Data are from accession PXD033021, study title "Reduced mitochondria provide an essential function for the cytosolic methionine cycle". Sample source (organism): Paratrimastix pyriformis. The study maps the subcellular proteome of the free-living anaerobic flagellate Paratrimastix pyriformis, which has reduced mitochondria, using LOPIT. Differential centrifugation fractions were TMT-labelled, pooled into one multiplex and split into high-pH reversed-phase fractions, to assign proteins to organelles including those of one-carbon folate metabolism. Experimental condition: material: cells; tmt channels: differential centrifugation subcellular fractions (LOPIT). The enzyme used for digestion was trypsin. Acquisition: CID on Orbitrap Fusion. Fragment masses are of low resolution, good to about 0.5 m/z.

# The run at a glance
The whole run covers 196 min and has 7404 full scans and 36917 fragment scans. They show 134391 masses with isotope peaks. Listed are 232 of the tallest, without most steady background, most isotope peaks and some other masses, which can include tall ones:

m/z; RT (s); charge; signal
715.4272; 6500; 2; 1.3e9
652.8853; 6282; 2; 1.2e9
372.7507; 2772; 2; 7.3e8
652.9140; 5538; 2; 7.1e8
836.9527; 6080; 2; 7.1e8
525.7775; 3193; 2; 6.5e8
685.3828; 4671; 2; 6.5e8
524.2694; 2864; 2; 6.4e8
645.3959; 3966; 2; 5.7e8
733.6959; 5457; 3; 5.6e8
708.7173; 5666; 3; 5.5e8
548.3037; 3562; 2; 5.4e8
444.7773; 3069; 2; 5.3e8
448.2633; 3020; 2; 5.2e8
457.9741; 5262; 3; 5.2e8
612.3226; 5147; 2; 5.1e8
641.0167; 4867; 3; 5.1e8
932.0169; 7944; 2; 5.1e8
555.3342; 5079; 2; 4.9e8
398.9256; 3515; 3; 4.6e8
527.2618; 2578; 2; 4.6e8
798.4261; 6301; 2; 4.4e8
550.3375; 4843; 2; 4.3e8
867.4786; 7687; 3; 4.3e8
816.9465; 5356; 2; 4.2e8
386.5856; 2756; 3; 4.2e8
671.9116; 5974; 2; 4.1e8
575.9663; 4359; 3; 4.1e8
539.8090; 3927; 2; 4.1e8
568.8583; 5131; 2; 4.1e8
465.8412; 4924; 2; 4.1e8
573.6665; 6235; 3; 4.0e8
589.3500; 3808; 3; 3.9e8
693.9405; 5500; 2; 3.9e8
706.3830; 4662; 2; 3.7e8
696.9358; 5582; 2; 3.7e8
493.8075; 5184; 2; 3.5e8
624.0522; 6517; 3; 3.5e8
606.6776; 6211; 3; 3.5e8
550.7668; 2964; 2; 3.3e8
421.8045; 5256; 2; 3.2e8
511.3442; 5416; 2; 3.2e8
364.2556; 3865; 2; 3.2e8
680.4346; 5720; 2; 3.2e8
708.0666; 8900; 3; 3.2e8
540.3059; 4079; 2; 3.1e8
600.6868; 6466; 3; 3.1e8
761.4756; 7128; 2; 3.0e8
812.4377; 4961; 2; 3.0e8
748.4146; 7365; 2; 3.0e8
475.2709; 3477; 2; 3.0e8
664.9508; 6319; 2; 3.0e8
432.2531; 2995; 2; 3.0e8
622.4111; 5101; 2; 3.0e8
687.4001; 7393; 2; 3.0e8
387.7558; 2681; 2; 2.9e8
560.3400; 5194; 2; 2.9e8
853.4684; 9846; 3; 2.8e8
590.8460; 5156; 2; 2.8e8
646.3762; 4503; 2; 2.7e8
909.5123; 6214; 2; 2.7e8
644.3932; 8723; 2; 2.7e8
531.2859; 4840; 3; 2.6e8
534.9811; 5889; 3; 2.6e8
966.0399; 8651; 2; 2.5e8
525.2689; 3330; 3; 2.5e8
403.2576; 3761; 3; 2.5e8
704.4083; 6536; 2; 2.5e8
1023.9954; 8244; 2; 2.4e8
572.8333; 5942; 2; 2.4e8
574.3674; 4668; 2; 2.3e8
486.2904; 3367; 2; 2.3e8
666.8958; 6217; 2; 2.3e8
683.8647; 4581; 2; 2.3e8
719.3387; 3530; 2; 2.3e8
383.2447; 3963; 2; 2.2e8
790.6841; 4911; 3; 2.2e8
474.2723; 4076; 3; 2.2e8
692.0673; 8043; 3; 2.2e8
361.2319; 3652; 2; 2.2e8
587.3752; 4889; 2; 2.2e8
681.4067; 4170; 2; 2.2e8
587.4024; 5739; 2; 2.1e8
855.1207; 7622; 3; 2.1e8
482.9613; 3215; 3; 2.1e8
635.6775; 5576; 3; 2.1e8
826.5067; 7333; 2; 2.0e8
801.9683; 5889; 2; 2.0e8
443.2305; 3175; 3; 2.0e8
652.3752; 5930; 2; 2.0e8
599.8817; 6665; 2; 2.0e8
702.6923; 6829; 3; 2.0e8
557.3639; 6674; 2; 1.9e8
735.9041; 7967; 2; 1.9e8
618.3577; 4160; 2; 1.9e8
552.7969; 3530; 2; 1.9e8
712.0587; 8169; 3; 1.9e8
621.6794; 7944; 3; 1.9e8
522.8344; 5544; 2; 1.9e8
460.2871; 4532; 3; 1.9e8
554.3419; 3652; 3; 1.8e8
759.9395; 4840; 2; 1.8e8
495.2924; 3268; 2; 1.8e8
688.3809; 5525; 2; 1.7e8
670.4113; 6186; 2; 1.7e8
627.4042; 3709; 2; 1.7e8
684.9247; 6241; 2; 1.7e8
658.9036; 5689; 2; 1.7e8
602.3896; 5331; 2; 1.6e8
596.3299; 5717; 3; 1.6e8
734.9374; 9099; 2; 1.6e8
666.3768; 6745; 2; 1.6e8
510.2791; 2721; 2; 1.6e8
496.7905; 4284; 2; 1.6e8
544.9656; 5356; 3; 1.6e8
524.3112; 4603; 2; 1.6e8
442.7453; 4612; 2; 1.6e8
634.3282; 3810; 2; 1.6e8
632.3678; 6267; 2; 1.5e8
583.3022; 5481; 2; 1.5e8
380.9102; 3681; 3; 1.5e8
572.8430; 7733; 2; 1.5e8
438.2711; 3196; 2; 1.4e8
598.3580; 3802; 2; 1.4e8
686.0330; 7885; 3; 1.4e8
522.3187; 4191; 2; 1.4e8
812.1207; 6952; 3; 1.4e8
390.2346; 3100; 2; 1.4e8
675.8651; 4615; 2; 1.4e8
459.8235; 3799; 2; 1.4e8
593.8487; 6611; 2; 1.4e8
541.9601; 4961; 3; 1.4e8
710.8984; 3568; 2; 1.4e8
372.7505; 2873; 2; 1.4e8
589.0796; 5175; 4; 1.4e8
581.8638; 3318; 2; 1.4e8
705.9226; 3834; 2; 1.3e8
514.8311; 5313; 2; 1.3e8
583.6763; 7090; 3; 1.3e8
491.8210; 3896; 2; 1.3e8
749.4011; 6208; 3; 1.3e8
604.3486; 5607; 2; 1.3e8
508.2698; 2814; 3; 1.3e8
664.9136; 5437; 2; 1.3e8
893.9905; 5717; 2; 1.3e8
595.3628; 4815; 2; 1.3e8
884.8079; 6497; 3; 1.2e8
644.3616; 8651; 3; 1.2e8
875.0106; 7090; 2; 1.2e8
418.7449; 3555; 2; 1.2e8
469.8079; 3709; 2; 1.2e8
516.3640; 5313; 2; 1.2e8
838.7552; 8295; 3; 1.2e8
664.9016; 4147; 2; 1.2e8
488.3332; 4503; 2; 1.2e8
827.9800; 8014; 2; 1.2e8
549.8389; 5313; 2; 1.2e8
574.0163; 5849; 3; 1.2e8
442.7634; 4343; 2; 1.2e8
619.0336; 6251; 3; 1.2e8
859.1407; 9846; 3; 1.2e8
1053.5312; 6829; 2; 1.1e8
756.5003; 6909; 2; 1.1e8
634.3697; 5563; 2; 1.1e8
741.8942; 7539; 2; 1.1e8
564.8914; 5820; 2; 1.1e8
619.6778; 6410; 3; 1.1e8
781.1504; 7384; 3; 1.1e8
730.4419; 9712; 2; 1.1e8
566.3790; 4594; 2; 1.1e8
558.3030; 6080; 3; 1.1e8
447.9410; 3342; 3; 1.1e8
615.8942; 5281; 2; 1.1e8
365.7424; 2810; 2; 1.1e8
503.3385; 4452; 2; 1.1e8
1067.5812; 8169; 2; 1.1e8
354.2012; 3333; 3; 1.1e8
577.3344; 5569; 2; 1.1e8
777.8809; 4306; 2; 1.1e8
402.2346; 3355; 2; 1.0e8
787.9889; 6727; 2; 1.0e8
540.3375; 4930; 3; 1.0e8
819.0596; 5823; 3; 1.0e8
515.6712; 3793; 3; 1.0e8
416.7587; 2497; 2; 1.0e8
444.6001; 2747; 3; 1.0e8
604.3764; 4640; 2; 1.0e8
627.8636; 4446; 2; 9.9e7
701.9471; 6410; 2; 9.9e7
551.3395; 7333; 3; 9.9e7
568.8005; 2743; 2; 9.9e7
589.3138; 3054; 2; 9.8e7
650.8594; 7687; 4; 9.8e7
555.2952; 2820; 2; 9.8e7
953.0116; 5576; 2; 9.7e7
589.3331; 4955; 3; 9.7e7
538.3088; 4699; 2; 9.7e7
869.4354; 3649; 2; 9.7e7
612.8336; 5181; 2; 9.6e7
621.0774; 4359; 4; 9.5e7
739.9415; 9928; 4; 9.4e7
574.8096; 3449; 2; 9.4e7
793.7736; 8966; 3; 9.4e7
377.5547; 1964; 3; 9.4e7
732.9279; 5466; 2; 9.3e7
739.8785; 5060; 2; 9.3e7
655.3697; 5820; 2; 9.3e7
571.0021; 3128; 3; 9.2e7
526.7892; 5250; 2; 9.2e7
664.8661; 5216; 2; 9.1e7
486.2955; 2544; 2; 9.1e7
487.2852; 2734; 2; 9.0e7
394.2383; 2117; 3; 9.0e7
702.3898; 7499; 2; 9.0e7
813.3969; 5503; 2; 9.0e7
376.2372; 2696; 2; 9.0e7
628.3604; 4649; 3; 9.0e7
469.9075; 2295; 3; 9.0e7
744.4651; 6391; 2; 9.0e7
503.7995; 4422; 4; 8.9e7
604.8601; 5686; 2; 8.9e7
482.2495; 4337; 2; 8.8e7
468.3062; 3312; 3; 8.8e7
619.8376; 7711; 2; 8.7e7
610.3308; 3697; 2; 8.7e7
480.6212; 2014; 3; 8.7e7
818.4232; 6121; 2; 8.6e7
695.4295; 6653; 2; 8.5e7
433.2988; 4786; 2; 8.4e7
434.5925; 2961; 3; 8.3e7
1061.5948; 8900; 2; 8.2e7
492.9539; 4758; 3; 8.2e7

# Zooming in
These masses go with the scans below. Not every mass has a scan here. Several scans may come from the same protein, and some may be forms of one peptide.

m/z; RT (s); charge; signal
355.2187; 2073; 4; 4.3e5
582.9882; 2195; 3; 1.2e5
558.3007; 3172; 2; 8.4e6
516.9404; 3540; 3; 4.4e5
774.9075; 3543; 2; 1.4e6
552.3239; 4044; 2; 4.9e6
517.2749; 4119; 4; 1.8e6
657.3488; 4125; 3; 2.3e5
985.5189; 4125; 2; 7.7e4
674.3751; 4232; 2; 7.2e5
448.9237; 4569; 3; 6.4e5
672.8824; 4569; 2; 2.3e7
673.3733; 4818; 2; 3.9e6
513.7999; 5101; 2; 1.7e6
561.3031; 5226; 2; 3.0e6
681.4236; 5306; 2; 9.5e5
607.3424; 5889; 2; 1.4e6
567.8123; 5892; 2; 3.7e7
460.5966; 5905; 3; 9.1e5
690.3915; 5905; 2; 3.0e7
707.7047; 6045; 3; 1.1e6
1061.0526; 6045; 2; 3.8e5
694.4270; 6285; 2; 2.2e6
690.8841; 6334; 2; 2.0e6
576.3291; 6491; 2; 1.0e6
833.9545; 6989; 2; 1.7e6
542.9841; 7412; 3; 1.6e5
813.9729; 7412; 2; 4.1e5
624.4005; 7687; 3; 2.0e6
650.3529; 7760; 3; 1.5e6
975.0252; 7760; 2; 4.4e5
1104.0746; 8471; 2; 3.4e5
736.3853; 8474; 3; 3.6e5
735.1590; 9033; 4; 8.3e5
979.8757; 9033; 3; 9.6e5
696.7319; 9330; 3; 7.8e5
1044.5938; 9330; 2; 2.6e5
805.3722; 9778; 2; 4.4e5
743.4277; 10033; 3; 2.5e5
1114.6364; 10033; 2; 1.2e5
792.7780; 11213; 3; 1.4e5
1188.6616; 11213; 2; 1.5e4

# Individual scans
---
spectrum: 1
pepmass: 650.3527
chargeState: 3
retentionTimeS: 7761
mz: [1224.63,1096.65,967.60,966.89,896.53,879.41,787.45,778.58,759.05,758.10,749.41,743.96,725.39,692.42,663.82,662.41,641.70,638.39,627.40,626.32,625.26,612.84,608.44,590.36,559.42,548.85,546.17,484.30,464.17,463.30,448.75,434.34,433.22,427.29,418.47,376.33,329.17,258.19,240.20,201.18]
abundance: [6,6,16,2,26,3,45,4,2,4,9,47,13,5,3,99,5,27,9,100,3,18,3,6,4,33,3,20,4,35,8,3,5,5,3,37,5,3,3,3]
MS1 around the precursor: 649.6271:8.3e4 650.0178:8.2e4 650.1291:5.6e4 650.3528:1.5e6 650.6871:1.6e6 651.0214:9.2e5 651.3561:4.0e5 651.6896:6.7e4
Top candidate: [TMT6plex]-FSDLGFAEQVYSK[TMT6plex]
Est. probability: 99%
Lower-ranked matches: none
Source protein: Guanine deaminase (PAPYR_11697, A0ABQ8U5Z1)
Annotation: 376.33 y_1; 427.29 y_5++; 448.75 b_6++; 463.30 y_2; 484.30 b_7++; 548.85 b_8++; 608.44 y_3-H2O; 612.84 b_9++; 626.32 y_3; 627.40 y_3 isotope; 662.41 b_10++; 692.42 b_4; 725.39 y_4; 749.41 b_5; 896.53 b_6; 967.60 b_7; 1096.65 b_8; 1224.63 b_9

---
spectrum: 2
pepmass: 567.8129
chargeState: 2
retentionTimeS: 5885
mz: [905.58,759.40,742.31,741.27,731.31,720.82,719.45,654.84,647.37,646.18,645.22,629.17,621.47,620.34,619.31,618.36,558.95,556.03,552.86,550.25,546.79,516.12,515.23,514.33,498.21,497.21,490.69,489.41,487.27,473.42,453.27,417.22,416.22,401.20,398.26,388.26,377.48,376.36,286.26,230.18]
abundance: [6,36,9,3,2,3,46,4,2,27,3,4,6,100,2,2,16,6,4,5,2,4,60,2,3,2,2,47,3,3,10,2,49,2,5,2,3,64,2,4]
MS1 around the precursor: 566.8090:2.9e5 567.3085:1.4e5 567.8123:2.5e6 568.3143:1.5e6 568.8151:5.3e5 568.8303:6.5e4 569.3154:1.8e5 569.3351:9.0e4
Top candidate: NDWVMLK[TMT6plex]
Est. probability: 99%
Lower-ranked matches: none
Source protein: 60S ribosomal protein L3 (PAPYR_9099, A0ABQ8UBZ4)
Annotation: 230.18 b_2; 376.36 y_1; 377.48 y_1 isotope; 388.26 a_3; 398.26 b_3-H2O; 416.22 b_3; 417.22 b_3 isotope; 453.27 y_5++; 487.27 a_4; 489.41 y_2; 497.21 b_4-H2O; 498.21 b_4-NH3; 515.23 b_4; 516.12 b_4 isotope; 558.95 precursor-H2O++; 618.36 a_5; 620.34 y_3; 621.47 y_3 isotope; 646.18 b_5; 647.37 b_5 isotope; 719.45 y_4; 742.31 b_6-NH3; 759.40 b_6; 905.58 y_5

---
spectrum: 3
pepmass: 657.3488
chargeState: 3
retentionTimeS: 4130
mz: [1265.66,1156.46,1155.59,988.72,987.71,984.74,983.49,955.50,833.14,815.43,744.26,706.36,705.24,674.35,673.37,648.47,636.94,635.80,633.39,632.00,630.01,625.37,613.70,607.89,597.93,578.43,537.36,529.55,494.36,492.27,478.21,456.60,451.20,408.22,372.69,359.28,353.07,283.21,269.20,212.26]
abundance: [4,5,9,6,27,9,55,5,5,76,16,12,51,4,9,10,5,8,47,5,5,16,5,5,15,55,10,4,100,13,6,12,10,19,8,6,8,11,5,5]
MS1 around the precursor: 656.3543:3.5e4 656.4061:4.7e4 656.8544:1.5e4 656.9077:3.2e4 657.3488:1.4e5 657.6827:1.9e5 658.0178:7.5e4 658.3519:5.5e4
Top candidate: [TMT6plex]-EDQAAAPAPGGAPAPPAPR
Est. probability: 99%
Lower-ranked matches: none
Source protein: C2 domain-containing protein (PAPYR_905, A0ABQ8UT28)
Annotation: 269.20 y_5++; 353.07 y_7++; 359.28 b_1; 372.69 b_5++; 408.22 b_6++ or y_9-H2O++; 492.27 b_8++; 494.36 y_11++; 537.36 y_5; 578.43 y_13++; 597.93 b_11++; 613.70 y_14++; 633.39 b_12++; 673.37 b_4; 674.35 b_4 isotope; 705.24 y_7; 706.36 y_7 isotope; 744.26 b_5; 815.43 b_6; 955.50 a_8; 983.49 b_8; 987.71 y_11; 988.72 y_11 isotope; 1155.59 y_13; 1156.46 y_13 isotope; 1265.66 b_12

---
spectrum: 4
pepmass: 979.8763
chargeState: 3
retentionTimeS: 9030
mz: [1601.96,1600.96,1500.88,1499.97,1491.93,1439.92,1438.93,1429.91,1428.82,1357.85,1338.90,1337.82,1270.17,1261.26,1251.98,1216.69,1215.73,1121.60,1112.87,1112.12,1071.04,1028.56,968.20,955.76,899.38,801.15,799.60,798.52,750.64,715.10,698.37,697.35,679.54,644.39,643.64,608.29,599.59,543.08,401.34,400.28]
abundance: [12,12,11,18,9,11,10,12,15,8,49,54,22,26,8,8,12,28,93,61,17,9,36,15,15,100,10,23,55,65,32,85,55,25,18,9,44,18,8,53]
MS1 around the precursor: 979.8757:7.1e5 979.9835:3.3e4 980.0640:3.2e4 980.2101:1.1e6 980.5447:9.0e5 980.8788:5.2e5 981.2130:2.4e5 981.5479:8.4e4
Top candidate: [TMT6plex]-GQTEATIATIAAAATPVIETTPSLPAGR
Est. probability: 90%
Lower-ranked matches: none
Source protein: 5'-3' exoribonuclease (PAPYR_5713, A0ABQ8UGZ1)
Annotation: 400.28 y_4; 401.34 y_4 isotope; 679.54 b_12++; 697.35 y_7; 698.37 y_7 isotope; 715.10 b_13++; 750.64 b_14++; 798.52 y_8; 799.60 y_8 isotope; 801.15 b_15++; 899.38 b_17++ or y_9; 955.76 b_18++; 1028.56 y_10; 1071.04 b_20++; 1112.12 y_23++ or b_21-H2O++; 1121.60 b_21++; 1215.73 b_10; 1216.69 b_10 isotope; 1270.17 b_24++; 1337.82 y_13; 1338.90 y_13 isotope; 1357.85 b_12; 1428.82 b_13; 1429.91 b_13 isotope; 1438.93 y_14; 1439.92 y_14 isotope; 1499.97 b_14; 1500.88 b_14 isotope; 1600.96 b_15; 1601.96 b_15 isotope

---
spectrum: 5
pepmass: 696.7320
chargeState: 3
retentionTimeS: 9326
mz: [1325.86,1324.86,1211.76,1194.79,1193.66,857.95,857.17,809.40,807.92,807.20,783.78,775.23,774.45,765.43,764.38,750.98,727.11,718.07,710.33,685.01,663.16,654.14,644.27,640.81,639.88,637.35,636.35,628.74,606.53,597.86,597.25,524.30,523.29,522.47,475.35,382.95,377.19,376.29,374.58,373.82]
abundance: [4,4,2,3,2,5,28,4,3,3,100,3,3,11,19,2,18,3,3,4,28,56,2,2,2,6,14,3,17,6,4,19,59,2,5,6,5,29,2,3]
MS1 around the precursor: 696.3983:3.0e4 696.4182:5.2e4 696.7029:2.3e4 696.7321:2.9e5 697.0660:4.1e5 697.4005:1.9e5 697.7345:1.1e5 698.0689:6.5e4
Top candidate: [TMT6plex]-LYGFVGEDTIQLFK[TMT6plex]
Est. probability: 99%
Lower-ranked matches: none
Source protein: Fructose-1-phosphate kinase (PAPYR_2882, A0ABQ8UNA9)
Annotation: 376.29 y_1; 377.19 y_1 isotope; 523.29 y_2; 524.30 y_2 isotope; 597.25 b_9-H2O++; 606.53 b_9++; 636.35 y_3; 637.35 y_3 isotope; 640.81 y_9++; 654.14 b_10-H2O++; 663.16 b_10++; 710.33 b_4; 727.11 b_11++; 764.38 y_4; 765.43 y_4 isotope; 774.45 b_12-H2O++; 783.78 b_12++; 809.40 b_5; 857.17 b_13++

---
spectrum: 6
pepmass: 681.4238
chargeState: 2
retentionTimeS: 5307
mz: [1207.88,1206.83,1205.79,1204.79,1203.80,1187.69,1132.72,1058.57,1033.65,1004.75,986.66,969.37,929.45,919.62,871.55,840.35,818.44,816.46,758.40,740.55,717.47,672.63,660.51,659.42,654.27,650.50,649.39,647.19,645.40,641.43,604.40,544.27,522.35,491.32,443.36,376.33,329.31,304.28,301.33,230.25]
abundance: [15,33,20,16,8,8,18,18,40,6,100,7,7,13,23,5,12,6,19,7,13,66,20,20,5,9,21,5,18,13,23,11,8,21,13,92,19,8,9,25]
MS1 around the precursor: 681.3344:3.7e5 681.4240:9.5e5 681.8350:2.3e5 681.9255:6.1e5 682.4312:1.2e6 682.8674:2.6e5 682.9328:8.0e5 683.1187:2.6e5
Top candidate: [TMT6plex]-VNTTLIDK[TMT6plex]
Est. probability: 99%
Lower-ranked matches: none
Source protein: Fructose-1-phosphate kinase (PAPYR_2882, A0ABQ8UNA9)
Annotation: 301.33 a_1; 329.31 b_1; 376.33 y_1; 443.36 b_2; 491.32 y_2; 544.27 b_3; 604.40 y_3; 645.40 b_4; 672.63 precursor-H2O++; 717.47 y_4; 740.55 b_5-H2O; 758.40 b_5; 818.44 y_5; 871.55 b_6; 919.62 y_6; 986.66 b_7; 1033.65 y_7

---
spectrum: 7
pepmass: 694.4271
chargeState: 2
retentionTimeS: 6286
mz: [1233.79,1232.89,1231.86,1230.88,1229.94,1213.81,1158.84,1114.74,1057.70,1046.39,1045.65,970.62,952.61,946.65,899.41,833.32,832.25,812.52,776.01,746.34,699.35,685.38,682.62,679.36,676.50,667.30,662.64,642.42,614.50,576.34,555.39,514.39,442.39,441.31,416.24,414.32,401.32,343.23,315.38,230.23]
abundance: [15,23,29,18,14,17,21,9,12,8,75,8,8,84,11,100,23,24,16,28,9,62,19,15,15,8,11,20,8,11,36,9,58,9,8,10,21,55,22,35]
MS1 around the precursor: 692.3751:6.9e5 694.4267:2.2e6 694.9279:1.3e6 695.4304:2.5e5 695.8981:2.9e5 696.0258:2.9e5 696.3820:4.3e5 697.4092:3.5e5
Top candidate: [TMT6plex]-LVISGLSASGVR
Est. probability: 99%
Lower-ranked matches: none
Source protein: C2 domain-containing protein (PAPYR_905, A0ABQ8UT28)
Annotation: 315.38 a_1; 343.23 b_1; 401.32 y_4-NH3; 414.32 a_2; 442.39 b_2; 514.39 y_11-H2O++; 555.39 b_3; 576.34 y_6; 614.50 a_4; 642.42 b_4; 685.38 precursor-H2O++; 699.35 b_5; 746.34 y_8; 812.52 b_6; 833.32 y_9; 899.41 b_7; 946.65 y_10; 952.61 b_8-H2O; 970.62 b_8; 1045.65 y_11; 1057.70 b_9; 1114.74 b_10; 1213.81 b_11

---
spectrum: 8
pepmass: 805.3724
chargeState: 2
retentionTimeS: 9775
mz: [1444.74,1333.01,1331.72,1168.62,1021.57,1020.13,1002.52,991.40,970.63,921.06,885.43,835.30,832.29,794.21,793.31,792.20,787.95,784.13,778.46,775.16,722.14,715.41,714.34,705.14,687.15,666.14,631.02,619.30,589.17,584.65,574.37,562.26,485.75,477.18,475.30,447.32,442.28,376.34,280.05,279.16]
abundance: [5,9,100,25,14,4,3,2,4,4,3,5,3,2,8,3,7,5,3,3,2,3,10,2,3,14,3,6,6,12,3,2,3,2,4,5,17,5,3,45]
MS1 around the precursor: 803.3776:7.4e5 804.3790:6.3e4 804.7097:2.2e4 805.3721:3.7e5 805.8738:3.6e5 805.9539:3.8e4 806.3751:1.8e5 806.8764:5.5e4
Top candidate: [TMT6plex]-GC[Carbamidomethyl]PSFGWFYPY
Est. probability: 99%
Lower-ranked matches: none
Source protein: 5'-3' exoribonuclease (PAPYR_5713, A0ABQ8UGZ1)
Annotation: 279.16 y_2; 442.28 y_3; 447.32 b_2; 778.46 b_5; 832.29 y_6; 1021.57 b_7; 1168.62 b_8; 1331.72 b_9

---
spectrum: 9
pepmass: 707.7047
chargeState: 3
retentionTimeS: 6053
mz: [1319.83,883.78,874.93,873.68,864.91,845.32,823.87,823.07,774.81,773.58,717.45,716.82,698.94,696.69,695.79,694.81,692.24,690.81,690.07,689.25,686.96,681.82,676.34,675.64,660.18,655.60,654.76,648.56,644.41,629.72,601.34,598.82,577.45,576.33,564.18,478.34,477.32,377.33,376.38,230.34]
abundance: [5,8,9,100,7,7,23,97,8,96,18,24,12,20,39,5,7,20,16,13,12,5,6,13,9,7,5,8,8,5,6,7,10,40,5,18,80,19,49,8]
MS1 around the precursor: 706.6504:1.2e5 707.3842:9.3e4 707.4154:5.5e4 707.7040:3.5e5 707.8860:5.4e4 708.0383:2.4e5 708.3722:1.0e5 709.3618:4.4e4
Top candidate: [TMT6plex]-ASAAADEDEDDLLVTK[TMT6plex]
Est. probability: 99%
Lower-ranked matches: none
Source protein: Krr family protein (PAPYR_2613, A0ABQ8UUD5)
Annotation: 230.34 b_3++ or y_2-H2O++; 376.38 y_1; 477.32 y_2; 478.34 y_2 isotope; 576.33 y_3; 577.45 y_3 isotope; 601.34 b_5; 629.72 y_9-H2O++; 660.18 b_11++; 689.25 y_4; 716.82 b_12++; 773.58 b_13++; 823.07 b_14++; 845.32 b_7; 873.68 b_15++

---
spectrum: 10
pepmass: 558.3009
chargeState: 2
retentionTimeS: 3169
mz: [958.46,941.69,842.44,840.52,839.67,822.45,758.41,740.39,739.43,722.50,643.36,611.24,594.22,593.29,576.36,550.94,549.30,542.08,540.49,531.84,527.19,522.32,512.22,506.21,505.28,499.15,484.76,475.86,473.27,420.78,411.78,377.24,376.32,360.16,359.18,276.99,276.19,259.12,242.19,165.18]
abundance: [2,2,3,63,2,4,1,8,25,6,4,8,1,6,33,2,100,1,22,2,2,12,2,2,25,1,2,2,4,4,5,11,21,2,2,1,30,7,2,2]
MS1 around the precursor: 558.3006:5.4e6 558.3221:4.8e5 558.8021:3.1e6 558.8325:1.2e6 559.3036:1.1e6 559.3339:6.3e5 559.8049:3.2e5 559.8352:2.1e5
Top candidate: FQTYAEK[TMT6plex]
Est. probability: 99%
Lower-ranked matches: none
Source protein: 60S ribosomal protein L3 (PAPYR_9099, A0ABQ8UBZ4)
Annotation: 259.12 b_2-NH3; 276.19 b_2; 359.18 b_3-H2O; 360.16 b_3-NH3; 376.32 y_1; 377.24 b_3; 411.78 y_5-H2O++; 420.78 y_5++; 484.76 y_6++; 505.28 y_2; 506.21 y_2 isotope; 522.32 b_4-H2O; 549.30 precursor-H2O++; 576.36 y_3; 593.29 b_5-H2O; 611.24 b_5; 739.43 y_4; 740.39 b_6; 822.45 y_5-H2O; 840.52 y_5

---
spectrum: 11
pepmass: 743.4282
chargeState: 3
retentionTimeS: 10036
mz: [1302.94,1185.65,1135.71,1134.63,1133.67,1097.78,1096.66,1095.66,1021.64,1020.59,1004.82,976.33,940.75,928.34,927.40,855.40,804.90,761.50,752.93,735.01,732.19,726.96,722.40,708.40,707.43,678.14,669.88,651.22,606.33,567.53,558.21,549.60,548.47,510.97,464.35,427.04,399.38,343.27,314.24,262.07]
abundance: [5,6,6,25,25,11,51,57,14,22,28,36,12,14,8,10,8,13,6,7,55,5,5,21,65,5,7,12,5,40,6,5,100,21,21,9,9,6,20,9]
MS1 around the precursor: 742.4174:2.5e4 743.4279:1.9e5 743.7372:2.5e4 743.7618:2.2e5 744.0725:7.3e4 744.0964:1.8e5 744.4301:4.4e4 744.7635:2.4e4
Top candidate: [TMT6plex]-LPGPIPTDIPAPWQDLIR
Est. probability: 90%
Lower-ranked matches: none
Source protein: Mitogen-activated protein kinase kinase kinase 11 (PAPYR_1982, A0ABQ8UTL7)
Annotation: 343.27 b_1; 464.35 y_7++; 510.97 b_8++; 548.47 y_9++; 558.21 b_9-H2O++; 567.53 b_9++; 651.22 b_11++; 707.43 b_5; 708.40 b_5 isotope; 761.50 y_13++; 927.40 y_7; 1020.59 b_8; 1021.64 b_8 isotope; 1095.66 y_9; 1133.67 b_9

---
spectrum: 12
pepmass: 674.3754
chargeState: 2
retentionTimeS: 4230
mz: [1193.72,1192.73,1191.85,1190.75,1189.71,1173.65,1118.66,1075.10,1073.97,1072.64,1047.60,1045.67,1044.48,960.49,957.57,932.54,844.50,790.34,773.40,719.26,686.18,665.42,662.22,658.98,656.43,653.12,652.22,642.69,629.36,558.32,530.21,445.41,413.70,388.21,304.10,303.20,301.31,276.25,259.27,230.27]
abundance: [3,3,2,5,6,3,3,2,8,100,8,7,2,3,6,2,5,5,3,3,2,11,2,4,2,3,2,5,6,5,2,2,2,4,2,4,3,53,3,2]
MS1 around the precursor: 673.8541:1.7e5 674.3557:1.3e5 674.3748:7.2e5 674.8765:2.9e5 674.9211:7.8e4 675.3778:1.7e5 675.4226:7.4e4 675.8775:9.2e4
Top candidate: [TMT6plex]-ASGLAGSALDTR
Est. probability: 99%
Lower-ranked matches: none
Source protein: TmcB/TmcC TPR repeats domain-containing protein (PAPYR_6521, A0ABQ8UM52)
Annotation: 276.25 y_2; 301.31 b_1; 388.21 b_2; 629.36 b_5; 665.42 precursor-H2O++; 719.26 y_7; 790.34 y_8; 844.50 b_8; 957.57 b_9; 960.49 y_10; 1044.48 a_10; 1047.60 y_11; 1072.64 b_10; 1173.65 b_11

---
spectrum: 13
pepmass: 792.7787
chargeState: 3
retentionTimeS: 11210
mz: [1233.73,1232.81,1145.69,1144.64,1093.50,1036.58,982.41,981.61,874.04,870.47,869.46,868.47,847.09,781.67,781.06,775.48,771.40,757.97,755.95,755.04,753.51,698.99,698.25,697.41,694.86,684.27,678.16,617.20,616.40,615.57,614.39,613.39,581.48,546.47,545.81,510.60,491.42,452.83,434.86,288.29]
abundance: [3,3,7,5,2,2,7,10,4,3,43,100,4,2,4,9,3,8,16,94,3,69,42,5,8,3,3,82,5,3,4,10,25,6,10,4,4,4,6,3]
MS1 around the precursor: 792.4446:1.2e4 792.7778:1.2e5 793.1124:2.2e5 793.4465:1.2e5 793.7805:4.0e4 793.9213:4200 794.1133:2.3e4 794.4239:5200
Top candidate: [TMT6plex]-YWVLLDAAAYLPSAPLDLR
Est. probability: 90%
Lower-ranked matches: none
Source protein: Molybdenum cofactor sulfurase (PAPYR_3385, A0ABQ8US68)
Annotation: 288.29 y_2; 434.86 y_8++; 491.42 y_9++; 545.81 b_7++; 581.48 b_8++; 613.39 y_5; 614.39 y_5 isotope; 617.20 b_9++; 684.27 y_6; 698.25 b_10++; 753.51 y_7-H2O; 755.04 b_11++; 771.40 y_7; 847.09 b_13++; 868.47 y_8; 869.46 y_8 isotope; 981.61 y_9; 982.41 y_9 isotope; 1144.64 y_10; 1232.81 b_9; 1233.73 b_9 isotope

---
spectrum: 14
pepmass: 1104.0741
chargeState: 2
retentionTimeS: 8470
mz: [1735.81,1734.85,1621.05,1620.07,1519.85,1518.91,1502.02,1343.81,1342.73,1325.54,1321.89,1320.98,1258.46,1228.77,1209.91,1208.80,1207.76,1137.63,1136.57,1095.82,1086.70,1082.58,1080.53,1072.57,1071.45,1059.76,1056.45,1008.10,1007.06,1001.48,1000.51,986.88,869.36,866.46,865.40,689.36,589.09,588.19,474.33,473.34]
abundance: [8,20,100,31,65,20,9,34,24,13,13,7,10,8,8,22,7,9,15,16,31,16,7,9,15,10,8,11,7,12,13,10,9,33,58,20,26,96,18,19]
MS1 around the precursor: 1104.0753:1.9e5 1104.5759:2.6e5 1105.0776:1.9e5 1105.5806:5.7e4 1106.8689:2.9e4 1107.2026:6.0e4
Top candidate: [TMT6plex]-ENDTPTIAGVDYVESVLR
Est. probability: 90%
Lower-ranked matches: none
Source protein: RNA-binding protein (PAPYR_3612, A0ABQ8UN51)
Annotation: 473.34 b_2; 588.19 b_3; 589.09 b_3 isotope; 689.36 b_4; 865.40 y_7; 866.46 y_7 isotope; 869.36 b_6-H2O; 1000.51 b_7; 1071.45 b_8; 1072.57 b_8 isotope; 1136.57 y_10; 1137.63 y_10 isotope; 1207.76 y_11; 1320.98 y_12; 1325.54 b_11-NH3; 1342.73 b_11; 1518.91 y_14; 1620.07 y_15; 1734.85 y_16; 1735.81 y_16 isotope

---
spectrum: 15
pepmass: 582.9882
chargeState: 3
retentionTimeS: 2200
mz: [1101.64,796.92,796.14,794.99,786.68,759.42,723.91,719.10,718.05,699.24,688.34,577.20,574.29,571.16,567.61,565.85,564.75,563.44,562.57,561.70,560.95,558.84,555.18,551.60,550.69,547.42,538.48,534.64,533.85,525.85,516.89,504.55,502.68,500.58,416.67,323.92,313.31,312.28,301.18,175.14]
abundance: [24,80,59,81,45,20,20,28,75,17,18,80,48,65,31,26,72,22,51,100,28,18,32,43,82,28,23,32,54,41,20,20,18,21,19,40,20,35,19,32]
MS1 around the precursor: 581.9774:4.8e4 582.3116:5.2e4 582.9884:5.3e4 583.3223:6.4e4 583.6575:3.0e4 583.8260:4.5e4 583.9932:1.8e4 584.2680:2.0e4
Top candidate: [TMT6plex]-AAQAQSEADK[TMT6plex]NR
Est. probability: 95%
Lower-ranked matches: none
Source protein: Krr family protein (PAPYR_2613, A0ABQ8UUD5)
Annotation: 175.14 y_1; 301.18 b_1; 323.92 y_3++; 416.67 y_9+++ or y_5++; 571.16 b_4; 577.20 precursor-H2O+++; 688.34 y_10++; 699.24 b_5; 723.91 y_11++; 786.68 b_6 or b_11++; 1101.64 b_9

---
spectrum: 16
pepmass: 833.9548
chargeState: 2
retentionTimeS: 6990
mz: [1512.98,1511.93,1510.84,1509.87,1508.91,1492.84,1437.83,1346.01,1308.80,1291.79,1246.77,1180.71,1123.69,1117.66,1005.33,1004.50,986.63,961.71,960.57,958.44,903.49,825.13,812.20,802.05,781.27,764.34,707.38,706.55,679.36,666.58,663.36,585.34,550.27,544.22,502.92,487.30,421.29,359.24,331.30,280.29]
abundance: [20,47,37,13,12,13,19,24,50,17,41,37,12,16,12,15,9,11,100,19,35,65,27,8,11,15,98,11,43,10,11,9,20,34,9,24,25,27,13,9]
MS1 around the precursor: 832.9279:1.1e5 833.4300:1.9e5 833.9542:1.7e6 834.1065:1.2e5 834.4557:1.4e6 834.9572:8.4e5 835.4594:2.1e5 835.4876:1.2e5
Top candidate: [TMT6plex]-EQGYPVTLEVFR
Est. probability: 99%
Lower-ranked matches: none
Source protein: Fructose-1-phosphate kinase (PAPYR_2882, A0ABQ8UNA9)
Annotation: 331.30 a_1; 359.24 b_1; 421.29 y_3; 487.30 b_2; 544.22 b_3; 550.27 y_4; 663.36 y_5; 679.36 a_4; 707.38 b_4; 764.34 y_6; 825.13 precursor-H2O++; 903.49 b_6; 960.57 y_8; 961.71 y_8 isotope; 986.63 b_7-H2O; 1004.50 b_7; 1005.33 b_7 isotope; 1117.66 b_8; 1123.69 y_9; 1180.71 y_10; 1246.77 b_9; 1291.79 y_11-NH3; 1308.80 y_11; 1492.84 b_11

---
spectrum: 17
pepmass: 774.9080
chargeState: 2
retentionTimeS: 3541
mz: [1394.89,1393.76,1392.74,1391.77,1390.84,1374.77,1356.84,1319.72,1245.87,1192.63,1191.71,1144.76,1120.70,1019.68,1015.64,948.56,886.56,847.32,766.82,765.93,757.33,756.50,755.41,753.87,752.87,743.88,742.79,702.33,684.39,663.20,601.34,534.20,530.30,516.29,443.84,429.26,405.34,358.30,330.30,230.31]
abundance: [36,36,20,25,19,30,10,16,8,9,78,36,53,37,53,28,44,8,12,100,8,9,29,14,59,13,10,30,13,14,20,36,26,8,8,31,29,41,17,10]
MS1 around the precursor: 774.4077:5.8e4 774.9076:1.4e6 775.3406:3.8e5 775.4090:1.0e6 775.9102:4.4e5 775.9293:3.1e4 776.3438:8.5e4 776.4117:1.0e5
Top candidate: [TMT6plex]-QATATAIEETER
Est. probability: 99%
Lower-ranked matches: none
Source protein: Guanine deaminase (PAPYR_11697, A0ABQ8U5Z1)
Annotation: 330.30 a_1; 358.30 b_1; 405.34 y_3; 429.26 b_2; 443.84 b_7++; 516.29 y_4-H2O; 530.30 b_3; 534.20 y_4; 601.34 b_4; 663.20 y_5; 684.39 b_5-H2O; 702.33 b_5; 755.41 b_6-H2O; 765.93 precursor-H2O++; 847.32 y_7; 886.56 b_7; 948.56 y_8; 1015.64 b_8; 1019.68 y_9; 1120.70 y_10; 1144.76 b_9; 1191.71 y_11; 1192.63 y_11 isotope; 1245.87 b_10; 1356.84 b_11-H2O; 1374.77 b_11

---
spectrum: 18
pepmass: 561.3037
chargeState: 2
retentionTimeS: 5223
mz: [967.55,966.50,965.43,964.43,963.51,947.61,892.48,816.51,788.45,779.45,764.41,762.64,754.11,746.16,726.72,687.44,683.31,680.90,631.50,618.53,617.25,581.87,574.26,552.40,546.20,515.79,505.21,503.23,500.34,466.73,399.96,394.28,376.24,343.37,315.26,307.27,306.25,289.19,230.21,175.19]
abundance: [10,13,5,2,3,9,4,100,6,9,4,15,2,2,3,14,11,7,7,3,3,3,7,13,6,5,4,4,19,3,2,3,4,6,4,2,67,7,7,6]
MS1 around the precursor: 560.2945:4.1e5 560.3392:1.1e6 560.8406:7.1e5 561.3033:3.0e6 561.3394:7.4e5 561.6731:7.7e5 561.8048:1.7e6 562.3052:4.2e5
Top candidate: [TMT6plex]-LC[Carbamidomethyl]ALEMR
Est. probability: 99%
Lower-ranked matches: none
Source protein: 5'-3' exoribonuclease (PAPYR_5713, A0ABQ8UGZ1)
Annotation: 175.19 y_1; 289.19 y_2-NH3; 306.25 y_2; 315.26 a_1; 343.37 b_1; 503.23 b_2; 552.40 precursor-H2O++; 574.26 b_3; 687.44 b_4; 779.45 y_6; 816.51 b_5; 947.61 b_6

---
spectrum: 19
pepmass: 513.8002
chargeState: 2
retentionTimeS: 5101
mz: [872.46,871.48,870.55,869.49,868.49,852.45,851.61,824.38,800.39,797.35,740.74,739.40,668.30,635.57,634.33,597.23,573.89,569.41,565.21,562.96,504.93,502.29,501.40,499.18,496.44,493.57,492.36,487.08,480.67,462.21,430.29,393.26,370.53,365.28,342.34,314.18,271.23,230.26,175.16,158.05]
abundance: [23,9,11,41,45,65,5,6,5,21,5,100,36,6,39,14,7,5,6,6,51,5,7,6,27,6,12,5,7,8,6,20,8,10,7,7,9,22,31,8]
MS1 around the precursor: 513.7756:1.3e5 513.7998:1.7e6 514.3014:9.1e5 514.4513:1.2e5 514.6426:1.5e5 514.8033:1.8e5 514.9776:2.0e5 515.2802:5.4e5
Top candidate: [TMT6plex]-YGFAALR
Est. probability: 98%
Lower-ranked matches: none
Source protein: Molybdenum cofactor sulfurase (PAPYR_3385, A0ABQ8US68)
Annotation: 158.05 y_1-NH3; 175.16 y_1; 271.23 y_2-NH3; 365.28 a_1; 393.26 b_1; 430.29 y_4; 504.93 precursor-H2O++; 569.41 a_3; 597.23 b_3; 634.33 y_6; 668.30 b_4; 739.40 b_5; 824.38 a_6; 852.45 b_6

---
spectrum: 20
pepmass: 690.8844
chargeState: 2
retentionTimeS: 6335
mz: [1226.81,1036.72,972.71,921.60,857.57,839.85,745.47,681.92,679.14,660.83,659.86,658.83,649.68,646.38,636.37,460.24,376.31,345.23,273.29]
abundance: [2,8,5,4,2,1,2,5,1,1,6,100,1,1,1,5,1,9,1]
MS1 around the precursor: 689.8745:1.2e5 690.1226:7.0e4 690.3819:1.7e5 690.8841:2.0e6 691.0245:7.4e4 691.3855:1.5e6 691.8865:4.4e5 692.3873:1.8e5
Top candidate: [TMT6plex]-N[Deamidated]DWVM[Oxidation]LK[TMT6plex]
Est. probability: 99%
Lower-ranked matches: none
Source protein: 60S ribosomal protein L3 (PAPYR_9099, A0ABQ8UBZ4)
Annotation: 345.23 b_1; 376.31 y_1; 460.24 b_2; 636.37 y_3; 646.38 b_3; 681.92 precursor-H2O++; 745.47 b_4; 921.60 y_5; 1036.72 y_6

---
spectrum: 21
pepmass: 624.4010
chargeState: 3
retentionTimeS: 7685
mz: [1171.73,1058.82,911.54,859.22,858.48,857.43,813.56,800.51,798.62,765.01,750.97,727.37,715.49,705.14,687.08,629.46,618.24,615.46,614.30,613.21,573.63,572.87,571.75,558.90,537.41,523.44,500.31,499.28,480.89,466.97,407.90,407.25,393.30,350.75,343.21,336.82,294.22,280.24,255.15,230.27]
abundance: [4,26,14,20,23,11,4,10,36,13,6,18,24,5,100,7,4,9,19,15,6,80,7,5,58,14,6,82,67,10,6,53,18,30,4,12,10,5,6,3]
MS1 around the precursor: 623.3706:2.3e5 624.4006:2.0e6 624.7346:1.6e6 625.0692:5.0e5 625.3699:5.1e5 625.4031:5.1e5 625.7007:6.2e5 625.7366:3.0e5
Top candidate: [TMT6plex]-K[TMT6plex]LIFIAIDGVAPR
Est. probability: 99%
Lower-ranked matches: none
Source protein: 5'-3' exoribonuclease (PAPYR_5713, A0ABQ8UGZ1)
Annotation: 255.15 y_2-NH3; 294.22 b_1++; 343.21 y_3; 350.75 b_2++; 407.25 b_3++; 480.89 b_4++; 499.28 y_5; 500.31 y_5 isotope; 537.41 b_5++; 572.87 b_6++; 614.30 y_6; 615.46 y_6 isotope; 629.46 b_7++; 687.08 b_8++; 715.49 b_9++; 727.37 y_7; 765.01 b_10++; 798.62 y_8; 800.51 b_11++; 813.56 b_3; 911.54 y_9; 1171.73 y_11

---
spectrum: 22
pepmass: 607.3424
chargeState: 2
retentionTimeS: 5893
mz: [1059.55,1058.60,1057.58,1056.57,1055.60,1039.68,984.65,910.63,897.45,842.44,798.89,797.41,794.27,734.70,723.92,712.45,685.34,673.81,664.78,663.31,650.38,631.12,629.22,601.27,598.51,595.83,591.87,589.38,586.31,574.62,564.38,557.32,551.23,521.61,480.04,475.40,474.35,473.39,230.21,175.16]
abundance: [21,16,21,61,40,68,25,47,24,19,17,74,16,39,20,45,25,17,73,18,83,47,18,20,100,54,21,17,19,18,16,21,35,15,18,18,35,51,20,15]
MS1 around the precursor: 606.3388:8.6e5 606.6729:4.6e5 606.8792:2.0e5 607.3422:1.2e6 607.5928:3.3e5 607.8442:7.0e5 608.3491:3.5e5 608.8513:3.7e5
Top candidate: [TMT6plex]-SYAVFLER
Est. probability: 99%
Lower-ranked matches: none
Source protein: Uncharacterized protein (PAPYR_1341, A0ABQ8USQ1)
Annotation: 175.16 y_1; 480.04 b_2; 551.23 b_3; 564.38 y_4; 598.51 precursor-H2O++; 650.38 b_4; 663.31 y_5; 734.70 y_6; 797.41 b_5; 897.45 y_7; 910.63 b_6; 1039.68 b_7

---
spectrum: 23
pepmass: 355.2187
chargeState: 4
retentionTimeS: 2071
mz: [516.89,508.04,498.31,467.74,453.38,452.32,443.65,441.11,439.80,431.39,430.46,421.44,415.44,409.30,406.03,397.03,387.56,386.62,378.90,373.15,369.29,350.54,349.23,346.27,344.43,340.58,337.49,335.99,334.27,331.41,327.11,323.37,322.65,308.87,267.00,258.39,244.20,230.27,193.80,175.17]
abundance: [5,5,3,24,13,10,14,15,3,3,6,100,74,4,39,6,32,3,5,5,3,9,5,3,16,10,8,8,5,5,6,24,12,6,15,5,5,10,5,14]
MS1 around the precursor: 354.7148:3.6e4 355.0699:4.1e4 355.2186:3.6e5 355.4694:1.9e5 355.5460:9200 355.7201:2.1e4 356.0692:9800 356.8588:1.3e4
Top candidate: [TMT6plex]-REEELK[TMT6plex]R
Est. probability: 50%
Lower-ranked matches: [TMT6plex]-REEEIK[TMT6plex]R 50%
Source protein: Krr family protein (PAPYR_2613, A0ABQ8UUD5)
Annotation (first sequence): 175.17 y_1; 322.65 b_3++; 387.56 b_4++ or y_4++; 415.44 b_6+++; 452.32 y_5++; 498.31 b_2-NH3; 516.89 y_6++

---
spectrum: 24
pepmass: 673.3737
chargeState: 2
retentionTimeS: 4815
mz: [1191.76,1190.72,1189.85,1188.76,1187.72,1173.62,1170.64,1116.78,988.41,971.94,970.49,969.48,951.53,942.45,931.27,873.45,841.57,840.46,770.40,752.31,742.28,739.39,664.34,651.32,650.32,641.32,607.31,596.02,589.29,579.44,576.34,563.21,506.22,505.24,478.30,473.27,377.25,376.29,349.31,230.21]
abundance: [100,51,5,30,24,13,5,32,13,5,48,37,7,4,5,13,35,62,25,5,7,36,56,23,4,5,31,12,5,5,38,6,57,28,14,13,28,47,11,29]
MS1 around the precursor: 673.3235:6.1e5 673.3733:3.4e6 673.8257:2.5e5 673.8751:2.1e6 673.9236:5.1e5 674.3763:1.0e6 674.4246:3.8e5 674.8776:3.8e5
Compared with scan 10, this peptide measures about 230.15 Da heavier. The peaks in common include that scan's y_1, y_2, y_3, y_4 and y_5. Shifted by that mass: that scan's b_2 to 506.22, b_3 to 607.31, b_6 to 970.49.
Top candidate: [TMT6plex]-FQ[Deamidated]TYAEK[TMT6plex]
Est. probability: 99%
Lower-ranked matches: none
Source protein: 60S ribosomal protein L3 (PAPYR_9099, A0ABQ8UBZ4)
Annotation: 349.31 a_1; 376.29 y_1; 377.25 b_1; 478.30 a_2; 505.24 y_2; 506.22 b_2; 576.34 y_3; 579.44 a_3; 589.29 b_3-H2O; 607.31 b_3; 664.34 precursor-H2O++; 739.39 y_4; 752.31 b_4-H2O; 770.40 b_4; 840.46 y_5; 841.57 y_5 isotope; 942.45 a_6; 951.53 y_6-H2O; 969.48 y_6; 970.49 b_6

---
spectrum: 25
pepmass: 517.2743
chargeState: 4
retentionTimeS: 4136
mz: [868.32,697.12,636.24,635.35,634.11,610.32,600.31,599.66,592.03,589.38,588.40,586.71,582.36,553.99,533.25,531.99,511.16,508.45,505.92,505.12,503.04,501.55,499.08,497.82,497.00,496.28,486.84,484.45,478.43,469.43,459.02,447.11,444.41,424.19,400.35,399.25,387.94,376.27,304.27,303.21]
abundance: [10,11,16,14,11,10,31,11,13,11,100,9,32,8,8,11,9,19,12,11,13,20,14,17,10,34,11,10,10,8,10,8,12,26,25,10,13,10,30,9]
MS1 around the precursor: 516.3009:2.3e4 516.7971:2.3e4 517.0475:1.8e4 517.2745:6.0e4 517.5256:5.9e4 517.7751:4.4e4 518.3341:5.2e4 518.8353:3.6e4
Top candidate: none found

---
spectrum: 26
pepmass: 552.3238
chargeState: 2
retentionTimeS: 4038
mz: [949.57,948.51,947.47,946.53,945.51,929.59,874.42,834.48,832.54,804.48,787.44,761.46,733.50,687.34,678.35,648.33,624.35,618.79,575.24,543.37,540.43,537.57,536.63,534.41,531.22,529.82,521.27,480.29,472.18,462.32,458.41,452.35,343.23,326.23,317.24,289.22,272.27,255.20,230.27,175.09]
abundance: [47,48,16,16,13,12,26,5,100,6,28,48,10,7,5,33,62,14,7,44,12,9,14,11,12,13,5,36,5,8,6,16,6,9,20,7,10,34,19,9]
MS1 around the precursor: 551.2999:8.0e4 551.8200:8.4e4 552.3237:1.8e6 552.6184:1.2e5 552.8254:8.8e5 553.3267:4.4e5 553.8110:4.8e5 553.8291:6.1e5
Top candidate: [TMT6plex]-SYPALAPR
Est. probability: 99%
Lower-ranked matches: none
Source protein: 5'-3' exoribonuclease (PAPYR_5713, A0ABQ8UGZ1)
Annotation: 175.09 y_1; 255.20 y_2-NH3; 272.27 y_2; 289.22 a_1; 317.24 b_1; 326.23 y_3-NH3; 343.23 y_3; 452.35 a_2; 462.32 b_2-H2O; 480.29 b_2; 543.37 precursor-H2O++; 624.35 y_6; 648.33 b_4; 733.50 a_5; 761.46 b_5; 787.44 y_7; 804.48 a_6; 832.54 b_6; 929.59 b_7

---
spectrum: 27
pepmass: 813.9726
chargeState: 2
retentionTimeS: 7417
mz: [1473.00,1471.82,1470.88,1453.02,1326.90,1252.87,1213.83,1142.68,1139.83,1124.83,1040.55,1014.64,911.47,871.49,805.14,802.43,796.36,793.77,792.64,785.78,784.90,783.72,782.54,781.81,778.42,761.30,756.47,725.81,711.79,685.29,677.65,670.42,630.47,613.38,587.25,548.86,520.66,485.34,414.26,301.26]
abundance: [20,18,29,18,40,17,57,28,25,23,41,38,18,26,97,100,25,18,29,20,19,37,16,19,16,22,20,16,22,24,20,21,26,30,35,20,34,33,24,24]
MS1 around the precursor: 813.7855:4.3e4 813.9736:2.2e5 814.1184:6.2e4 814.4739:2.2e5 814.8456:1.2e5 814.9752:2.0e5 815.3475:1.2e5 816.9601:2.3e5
Top candidate: [TMT6plex]-ALAQGLQEVLAER
Est. probability: 99%
Lower-ranked matches: none
Source protein: Zinc finger CCHC domain-containing protein 8 (PAPYR_1928, A0ABQ8URM9)
Annotation: 301.26 b_1; 414.26 b_2; 485.34 b_3; 587.25 y_5; 613.38 b_4; 670.42 b_5; 783.72 b_6; 784.90 b_6 isotope; 805.14 precursor-H2O++; 911.47 b_7; 1014.64 y_9; 1040.55 b_8; 1139.83 b_9; 1142.68 y_10; 1213.83 y_11; 1252.87 b_10; 1326.90 y_12; 1453.02 b_12

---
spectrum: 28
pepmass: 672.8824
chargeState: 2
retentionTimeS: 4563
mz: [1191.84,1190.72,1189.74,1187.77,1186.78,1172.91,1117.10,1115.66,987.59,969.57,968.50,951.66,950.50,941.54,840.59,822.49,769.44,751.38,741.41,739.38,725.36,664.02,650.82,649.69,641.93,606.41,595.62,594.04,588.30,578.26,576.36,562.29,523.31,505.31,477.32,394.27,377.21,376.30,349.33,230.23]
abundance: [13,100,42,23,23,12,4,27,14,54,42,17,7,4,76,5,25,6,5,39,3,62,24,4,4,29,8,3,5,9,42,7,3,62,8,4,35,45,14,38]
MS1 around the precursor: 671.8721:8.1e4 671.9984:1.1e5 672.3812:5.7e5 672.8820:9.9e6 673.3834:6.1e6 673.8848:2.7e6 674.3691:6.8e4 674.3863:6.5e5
Against scan 10, this peptide measures about 229.16 Da heavier. Shared peaks include scan 10's y_1, y_3, y_4 and y_5. Moved by the same mass: scan 10's b_3 to 606.41, b_6 to 969.57.
Top candidate: [TMT6plex]-FQTYAEK[TMT6plex]
Est. probability: 99%
Lower-ranked matches: none
Source protein: 60S ribosomal protein L3 (PAPYR_9099, A0ABQ8UBZ4)
Annotation: 349.33 a_1; 376.30 y_1; 477.32 a_2; 505.31 y_2 or b_2; 576.36 y_3; 578.26 a_3; 588.30 b_3-H2O; 606.41 b_3; 664.02 precursor-H2O++; 739.38 y_4; 741.41 a_4; 751.38 b_4-H2O; 769.44 b_4; 840.59 y_5; 941.54 a_6; 950.50 y_6-H2O; 968.50 y_6; 969.57 b_6

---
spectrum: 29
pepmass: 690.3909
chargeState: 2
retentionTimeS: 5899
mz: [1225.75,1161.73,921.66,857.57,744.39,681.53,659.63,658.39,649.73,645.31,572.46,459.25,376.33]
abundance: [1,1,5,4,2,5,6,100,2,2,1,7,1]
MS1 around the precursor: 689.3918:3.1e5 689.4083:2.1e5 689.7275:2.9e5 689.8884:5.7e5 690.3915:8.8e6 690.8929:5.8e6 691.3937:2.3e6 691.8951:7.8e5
Top candidate: [TMT6plex]-NDWVM[Oxidation]LK[TMT6plex]
Est. probability: 90%
Lower-ranked matches: none
Source protein: 60S ribosomal protein L3 (PAPYR_9099, A0ABQ8UBZ4)
Annotation: 376.33 y_1; 459.25 b_2; 645.31 b_3; 681.53 precursor-H2O++; 744.39 b_4; 921.66 y_5

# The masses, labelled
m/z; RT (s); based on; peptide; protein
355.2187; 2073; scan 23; [TMT6plex]-REEELK[TMT6plex]R (I or L uncertain); Krr family protein (A0ABQ8UUD5)
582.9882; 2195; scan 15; [TMT6plex]-AAQAQSEADK[TMT6plex]NR; Krr family protein (A0ABQ8UUD5)
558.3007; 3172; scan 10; FQTYAEK[TMT6plex]; 60S ribosomal protein L3 (A0ABQ8UBZ4)
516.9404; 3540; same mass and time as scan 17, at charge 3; [TMT6plex]-QATATAIEETER; Guanine deaminase (A0ABQ8U5Z1)
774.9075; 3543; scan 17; [TMT6plex]-QATATAIEETER; Guanine deaminase (A0ABQ8U5Z1)
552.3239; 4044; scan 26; [TMT6plex]-SYPALAPR; 5'-3' exoribonuclease (A0ABQ8UGZ1)
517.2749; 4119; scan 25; unlabelled; -
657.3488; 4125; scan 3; [TMT6plex]-EDQAAAPAPGGAPAPPAPR; C2 domain-containing protein (A0ABQ8UT28)
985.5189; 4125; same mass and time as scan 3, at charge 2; [TMT6plex]-EDQAAAPAPGGAPAPPAPR; C2 domain-containing protein (A0ABQ8UT28)
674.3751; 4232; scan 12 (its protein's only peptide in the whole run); [TMT6plex]-ASGLAGSALDTR; TmcB/TmcC TPR repeats domain-containing protein (A0ABQ8UM52) (rests on one peptide)
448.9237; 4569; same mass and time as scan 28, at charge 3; [TMT6plex]-FQTYAEK[TMT6plex]; 60S ribosomal protein L3 (A0ABQ8UBZ4)
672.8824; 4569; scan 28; [TMT6plex]-FQTYAEK[TMT6plex]; 60S ribosomal protein L3 (A0ABQ8UBZ4)
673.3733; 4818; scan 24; [TMT6plex]-FQ[Deamidated]TYAEK[TMT6plex]; 60S ribosomal protein L3 (A0ABQ8UBZ4)
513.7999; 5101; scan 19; [TMT6plex]-YGFAALR; Molybdenum cofactor sulfurase (A0ABQ8US68)
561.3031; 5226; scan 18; [TMT6plex]-LC[Carbamidomethyl]ALEMR; 5'-3' exoribonuclease (A0ABQ8UGZ1)
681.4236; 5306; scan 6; [TMT6plex]-VNTTLIDK[TMT6plex]; Fructose-1-phosphate kinase (A0ABQ8UNA9)
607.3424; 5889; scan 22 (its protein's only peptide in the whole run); [TMT6plex]-SYAVFLER; Uncharacterized protein (A0ABQ8USQ1) (rests on one peptide)
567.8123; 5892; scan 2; NDWVMLK[TMT6plex]; 60S ribosomal protein L3 (A0ABQ8UBZ4)
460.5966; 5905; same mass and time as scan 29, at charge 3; [TMT6plex]-NDWVM[Oxidation]LK[TMT6plex]; 60S ribosomal protein L3 (A0ABQ8UBZ4)
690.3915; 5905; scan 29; [TMT6plex]-NDWVM[Oxidation]LK[TMT6plex]; 60S ribosomal protein L3 (A0ABQ8UBZ4)
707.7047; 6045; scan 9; [TMT6plex]-ASAAADEDEDDLLVTK[TMT6plex]; Krr family protein (A0ABQ8UUD5)
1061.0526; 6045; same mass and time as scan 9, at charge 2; [TMT6plex]-ASAAADEDEDDLLVTK[TMT6plex]; Krr family protein (A0ABQ8UUD5)
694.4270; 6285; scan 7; [TMT6plex]-LVISGLSASGVR; C2 domain-containing protein (A0ABQ8UT28)
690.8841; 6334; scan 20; [TMT6plex]-N[Deamidated]DWVM[Oxidation]LK[TMT6plex]; 60S ribosomal protein L3 (A0ABQ8UBZ4)
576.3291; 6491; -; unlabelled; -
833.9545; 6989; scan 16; [TMT6plex]-EQGYPVTLEVFR; Fructose-1-phosphate kinase (A0ABQ8UNA9)
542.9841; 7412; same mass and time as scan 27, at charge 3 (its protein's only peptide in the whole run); [TMT6plex]-ALAQGLQEVLAER; Zinc finger CCHC domain-containing protein 8 (A0ABQ8URM9) (rests on one peptide)
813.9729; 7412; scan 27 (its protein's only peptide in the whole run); [TMT6plex]-ALAQGLQEVLAER; Zinc finger CCHC domain-containing protein 8 (A0ABQ8URM9) (rests on one peptide)
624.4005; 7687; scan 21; [TMT6plex]-K[TMT6plex]LIFIAIDGVAPR; 5'-3' exoribonuclease (A0ABQ8UGZ1)
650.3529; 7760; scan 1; [TMT6plex]-FSDLGFAEQVYSK[TMT6plex]; Guanine deaminase (A0ABQ8U5Z1)
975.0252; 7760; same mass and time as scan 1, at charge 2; [TMT6plex]-FSDLGFAEQVYSK[TMT6plex]; Guanine deaminase (A0ABQ8U5Z1)
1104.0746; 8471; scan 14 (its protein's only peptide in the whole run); [TMT6plex]-ENDTPTIAGVDYVESVLR; RNA-binding protein (A0ABQ8UN51) (rests on one peptide)
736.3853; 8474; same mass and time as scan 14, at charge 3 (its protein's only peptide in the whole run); [TMT6plex]-ENDTPTIAGVDYVESVLR; RNA-binding protein (A0ABQ8UN51) (rests on one peptide)
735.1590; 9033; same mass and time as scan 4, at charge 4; [TMT6plex]-GQTEATIATIAAAATPVIETTPSLPAGR; 5'-3' exoribonuclease (A0ABQ8UGZ1)
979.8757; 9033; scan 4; [TMT6plex]-GQTEATIATIAAAATPVIETTPSLPAGR; 5'-3' exoribonuclease (A0ABQ8UGZ1)
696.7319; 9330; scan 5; [TMT6plex]-LYGFVGEDTIQLFK[TMT6plex]; Fructose-1-phosphate kinase (A0ABQ8UNA9)
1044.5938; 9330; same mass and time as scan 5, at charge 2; [TMT6plex]-LYGFVGEDTIQLFK[TMT6plex]; Fructose-1-phosphate kinase (A0ABQ8UNA9)
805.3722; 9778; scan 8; [TMT6plex]-GC[Carbamidomethyl]PSFGWFYPY; 5'-3' exoribonuclease (A0ABQ8UGZ1)
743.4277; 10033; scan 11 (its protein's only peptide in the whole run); [TMT6plex]-LPGPIPTDIPAPWQDLIR; Mitogen-activated protein kinase kinase kinase 11 (A0ABQ8UTL7) (rests on one peptide)
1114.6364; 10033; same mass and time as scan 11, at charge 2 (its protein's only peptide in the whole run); [TMT6plex]-LPGPIPTDIPAPWQDLIR; Mitogen-activated protein kinase kinase kinase 11 (A0ABQ8UTL7) (rests on one peptide)
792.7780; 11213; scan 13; [TMT6plex]-YWVLLDAAAYLPSAPLDLR; Molybdenum cofactor sulfurase (A0ABQ8US68)
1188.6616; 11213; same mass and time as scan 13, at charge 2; [TMT6plex]-YWVLLDAAAYLPSAPLDLR; Molybdenum cofactor sulfurase (A0ABQ8US68)

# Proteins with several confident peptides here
- Scans 1 and 17: 2 peptides of Guanine deaminase (PAPYR_11697, A0ABQ8U5Z1). These scans cover residues 106-118 and 173-184 of its 492 residues.
- Scans 2, 10, 20, 24, 28 and 29: 2 peptides of 60S ribosomal protein L3 (PAPYR_9099, A0ABQ8UBZ4). These scans cover residues 315-321 and 364-370 of its 390 residues.
- Scans 3 and 7: 2 peptides of C2 domain-containing protein (PAPYR_905, A0ABQ8UT28). These scans cover residues 560-571 and 1115-1133 of its 1717 residues.
- Scans 4, 8, 18, 21 and 26: 5 peptides of 5'-3' exoribonuclease (PAPYR_5713, A0ABQ8UGZ1). These scans cover residues 95-107, 371-398, 517-524, 681-687 and 762-772 of its 1106 residues.
- Scans 5, 6 and 16: 3 peptides of Fructose-1-phosphate kinase (PAPYR_2882, A0ABQ8UNA9). These scans cover residues 58-71, 91-98 and 108-119 of its 797 residues.
- Scans 9, 15 and 23: 3 peptides of Krr family protein (PAPYR_2613, A0ABQ8UUD5). These scans cover residues 179-194, 220-231 and 425-431 of its 710 residues.
- Scans 13 and 19: 2 peptides of Molybdenum cofactor sulfurase (PAPYR_3385, A0ABQ8US68). These scans cover residues 287-305 and 384-390 of its 614 residues.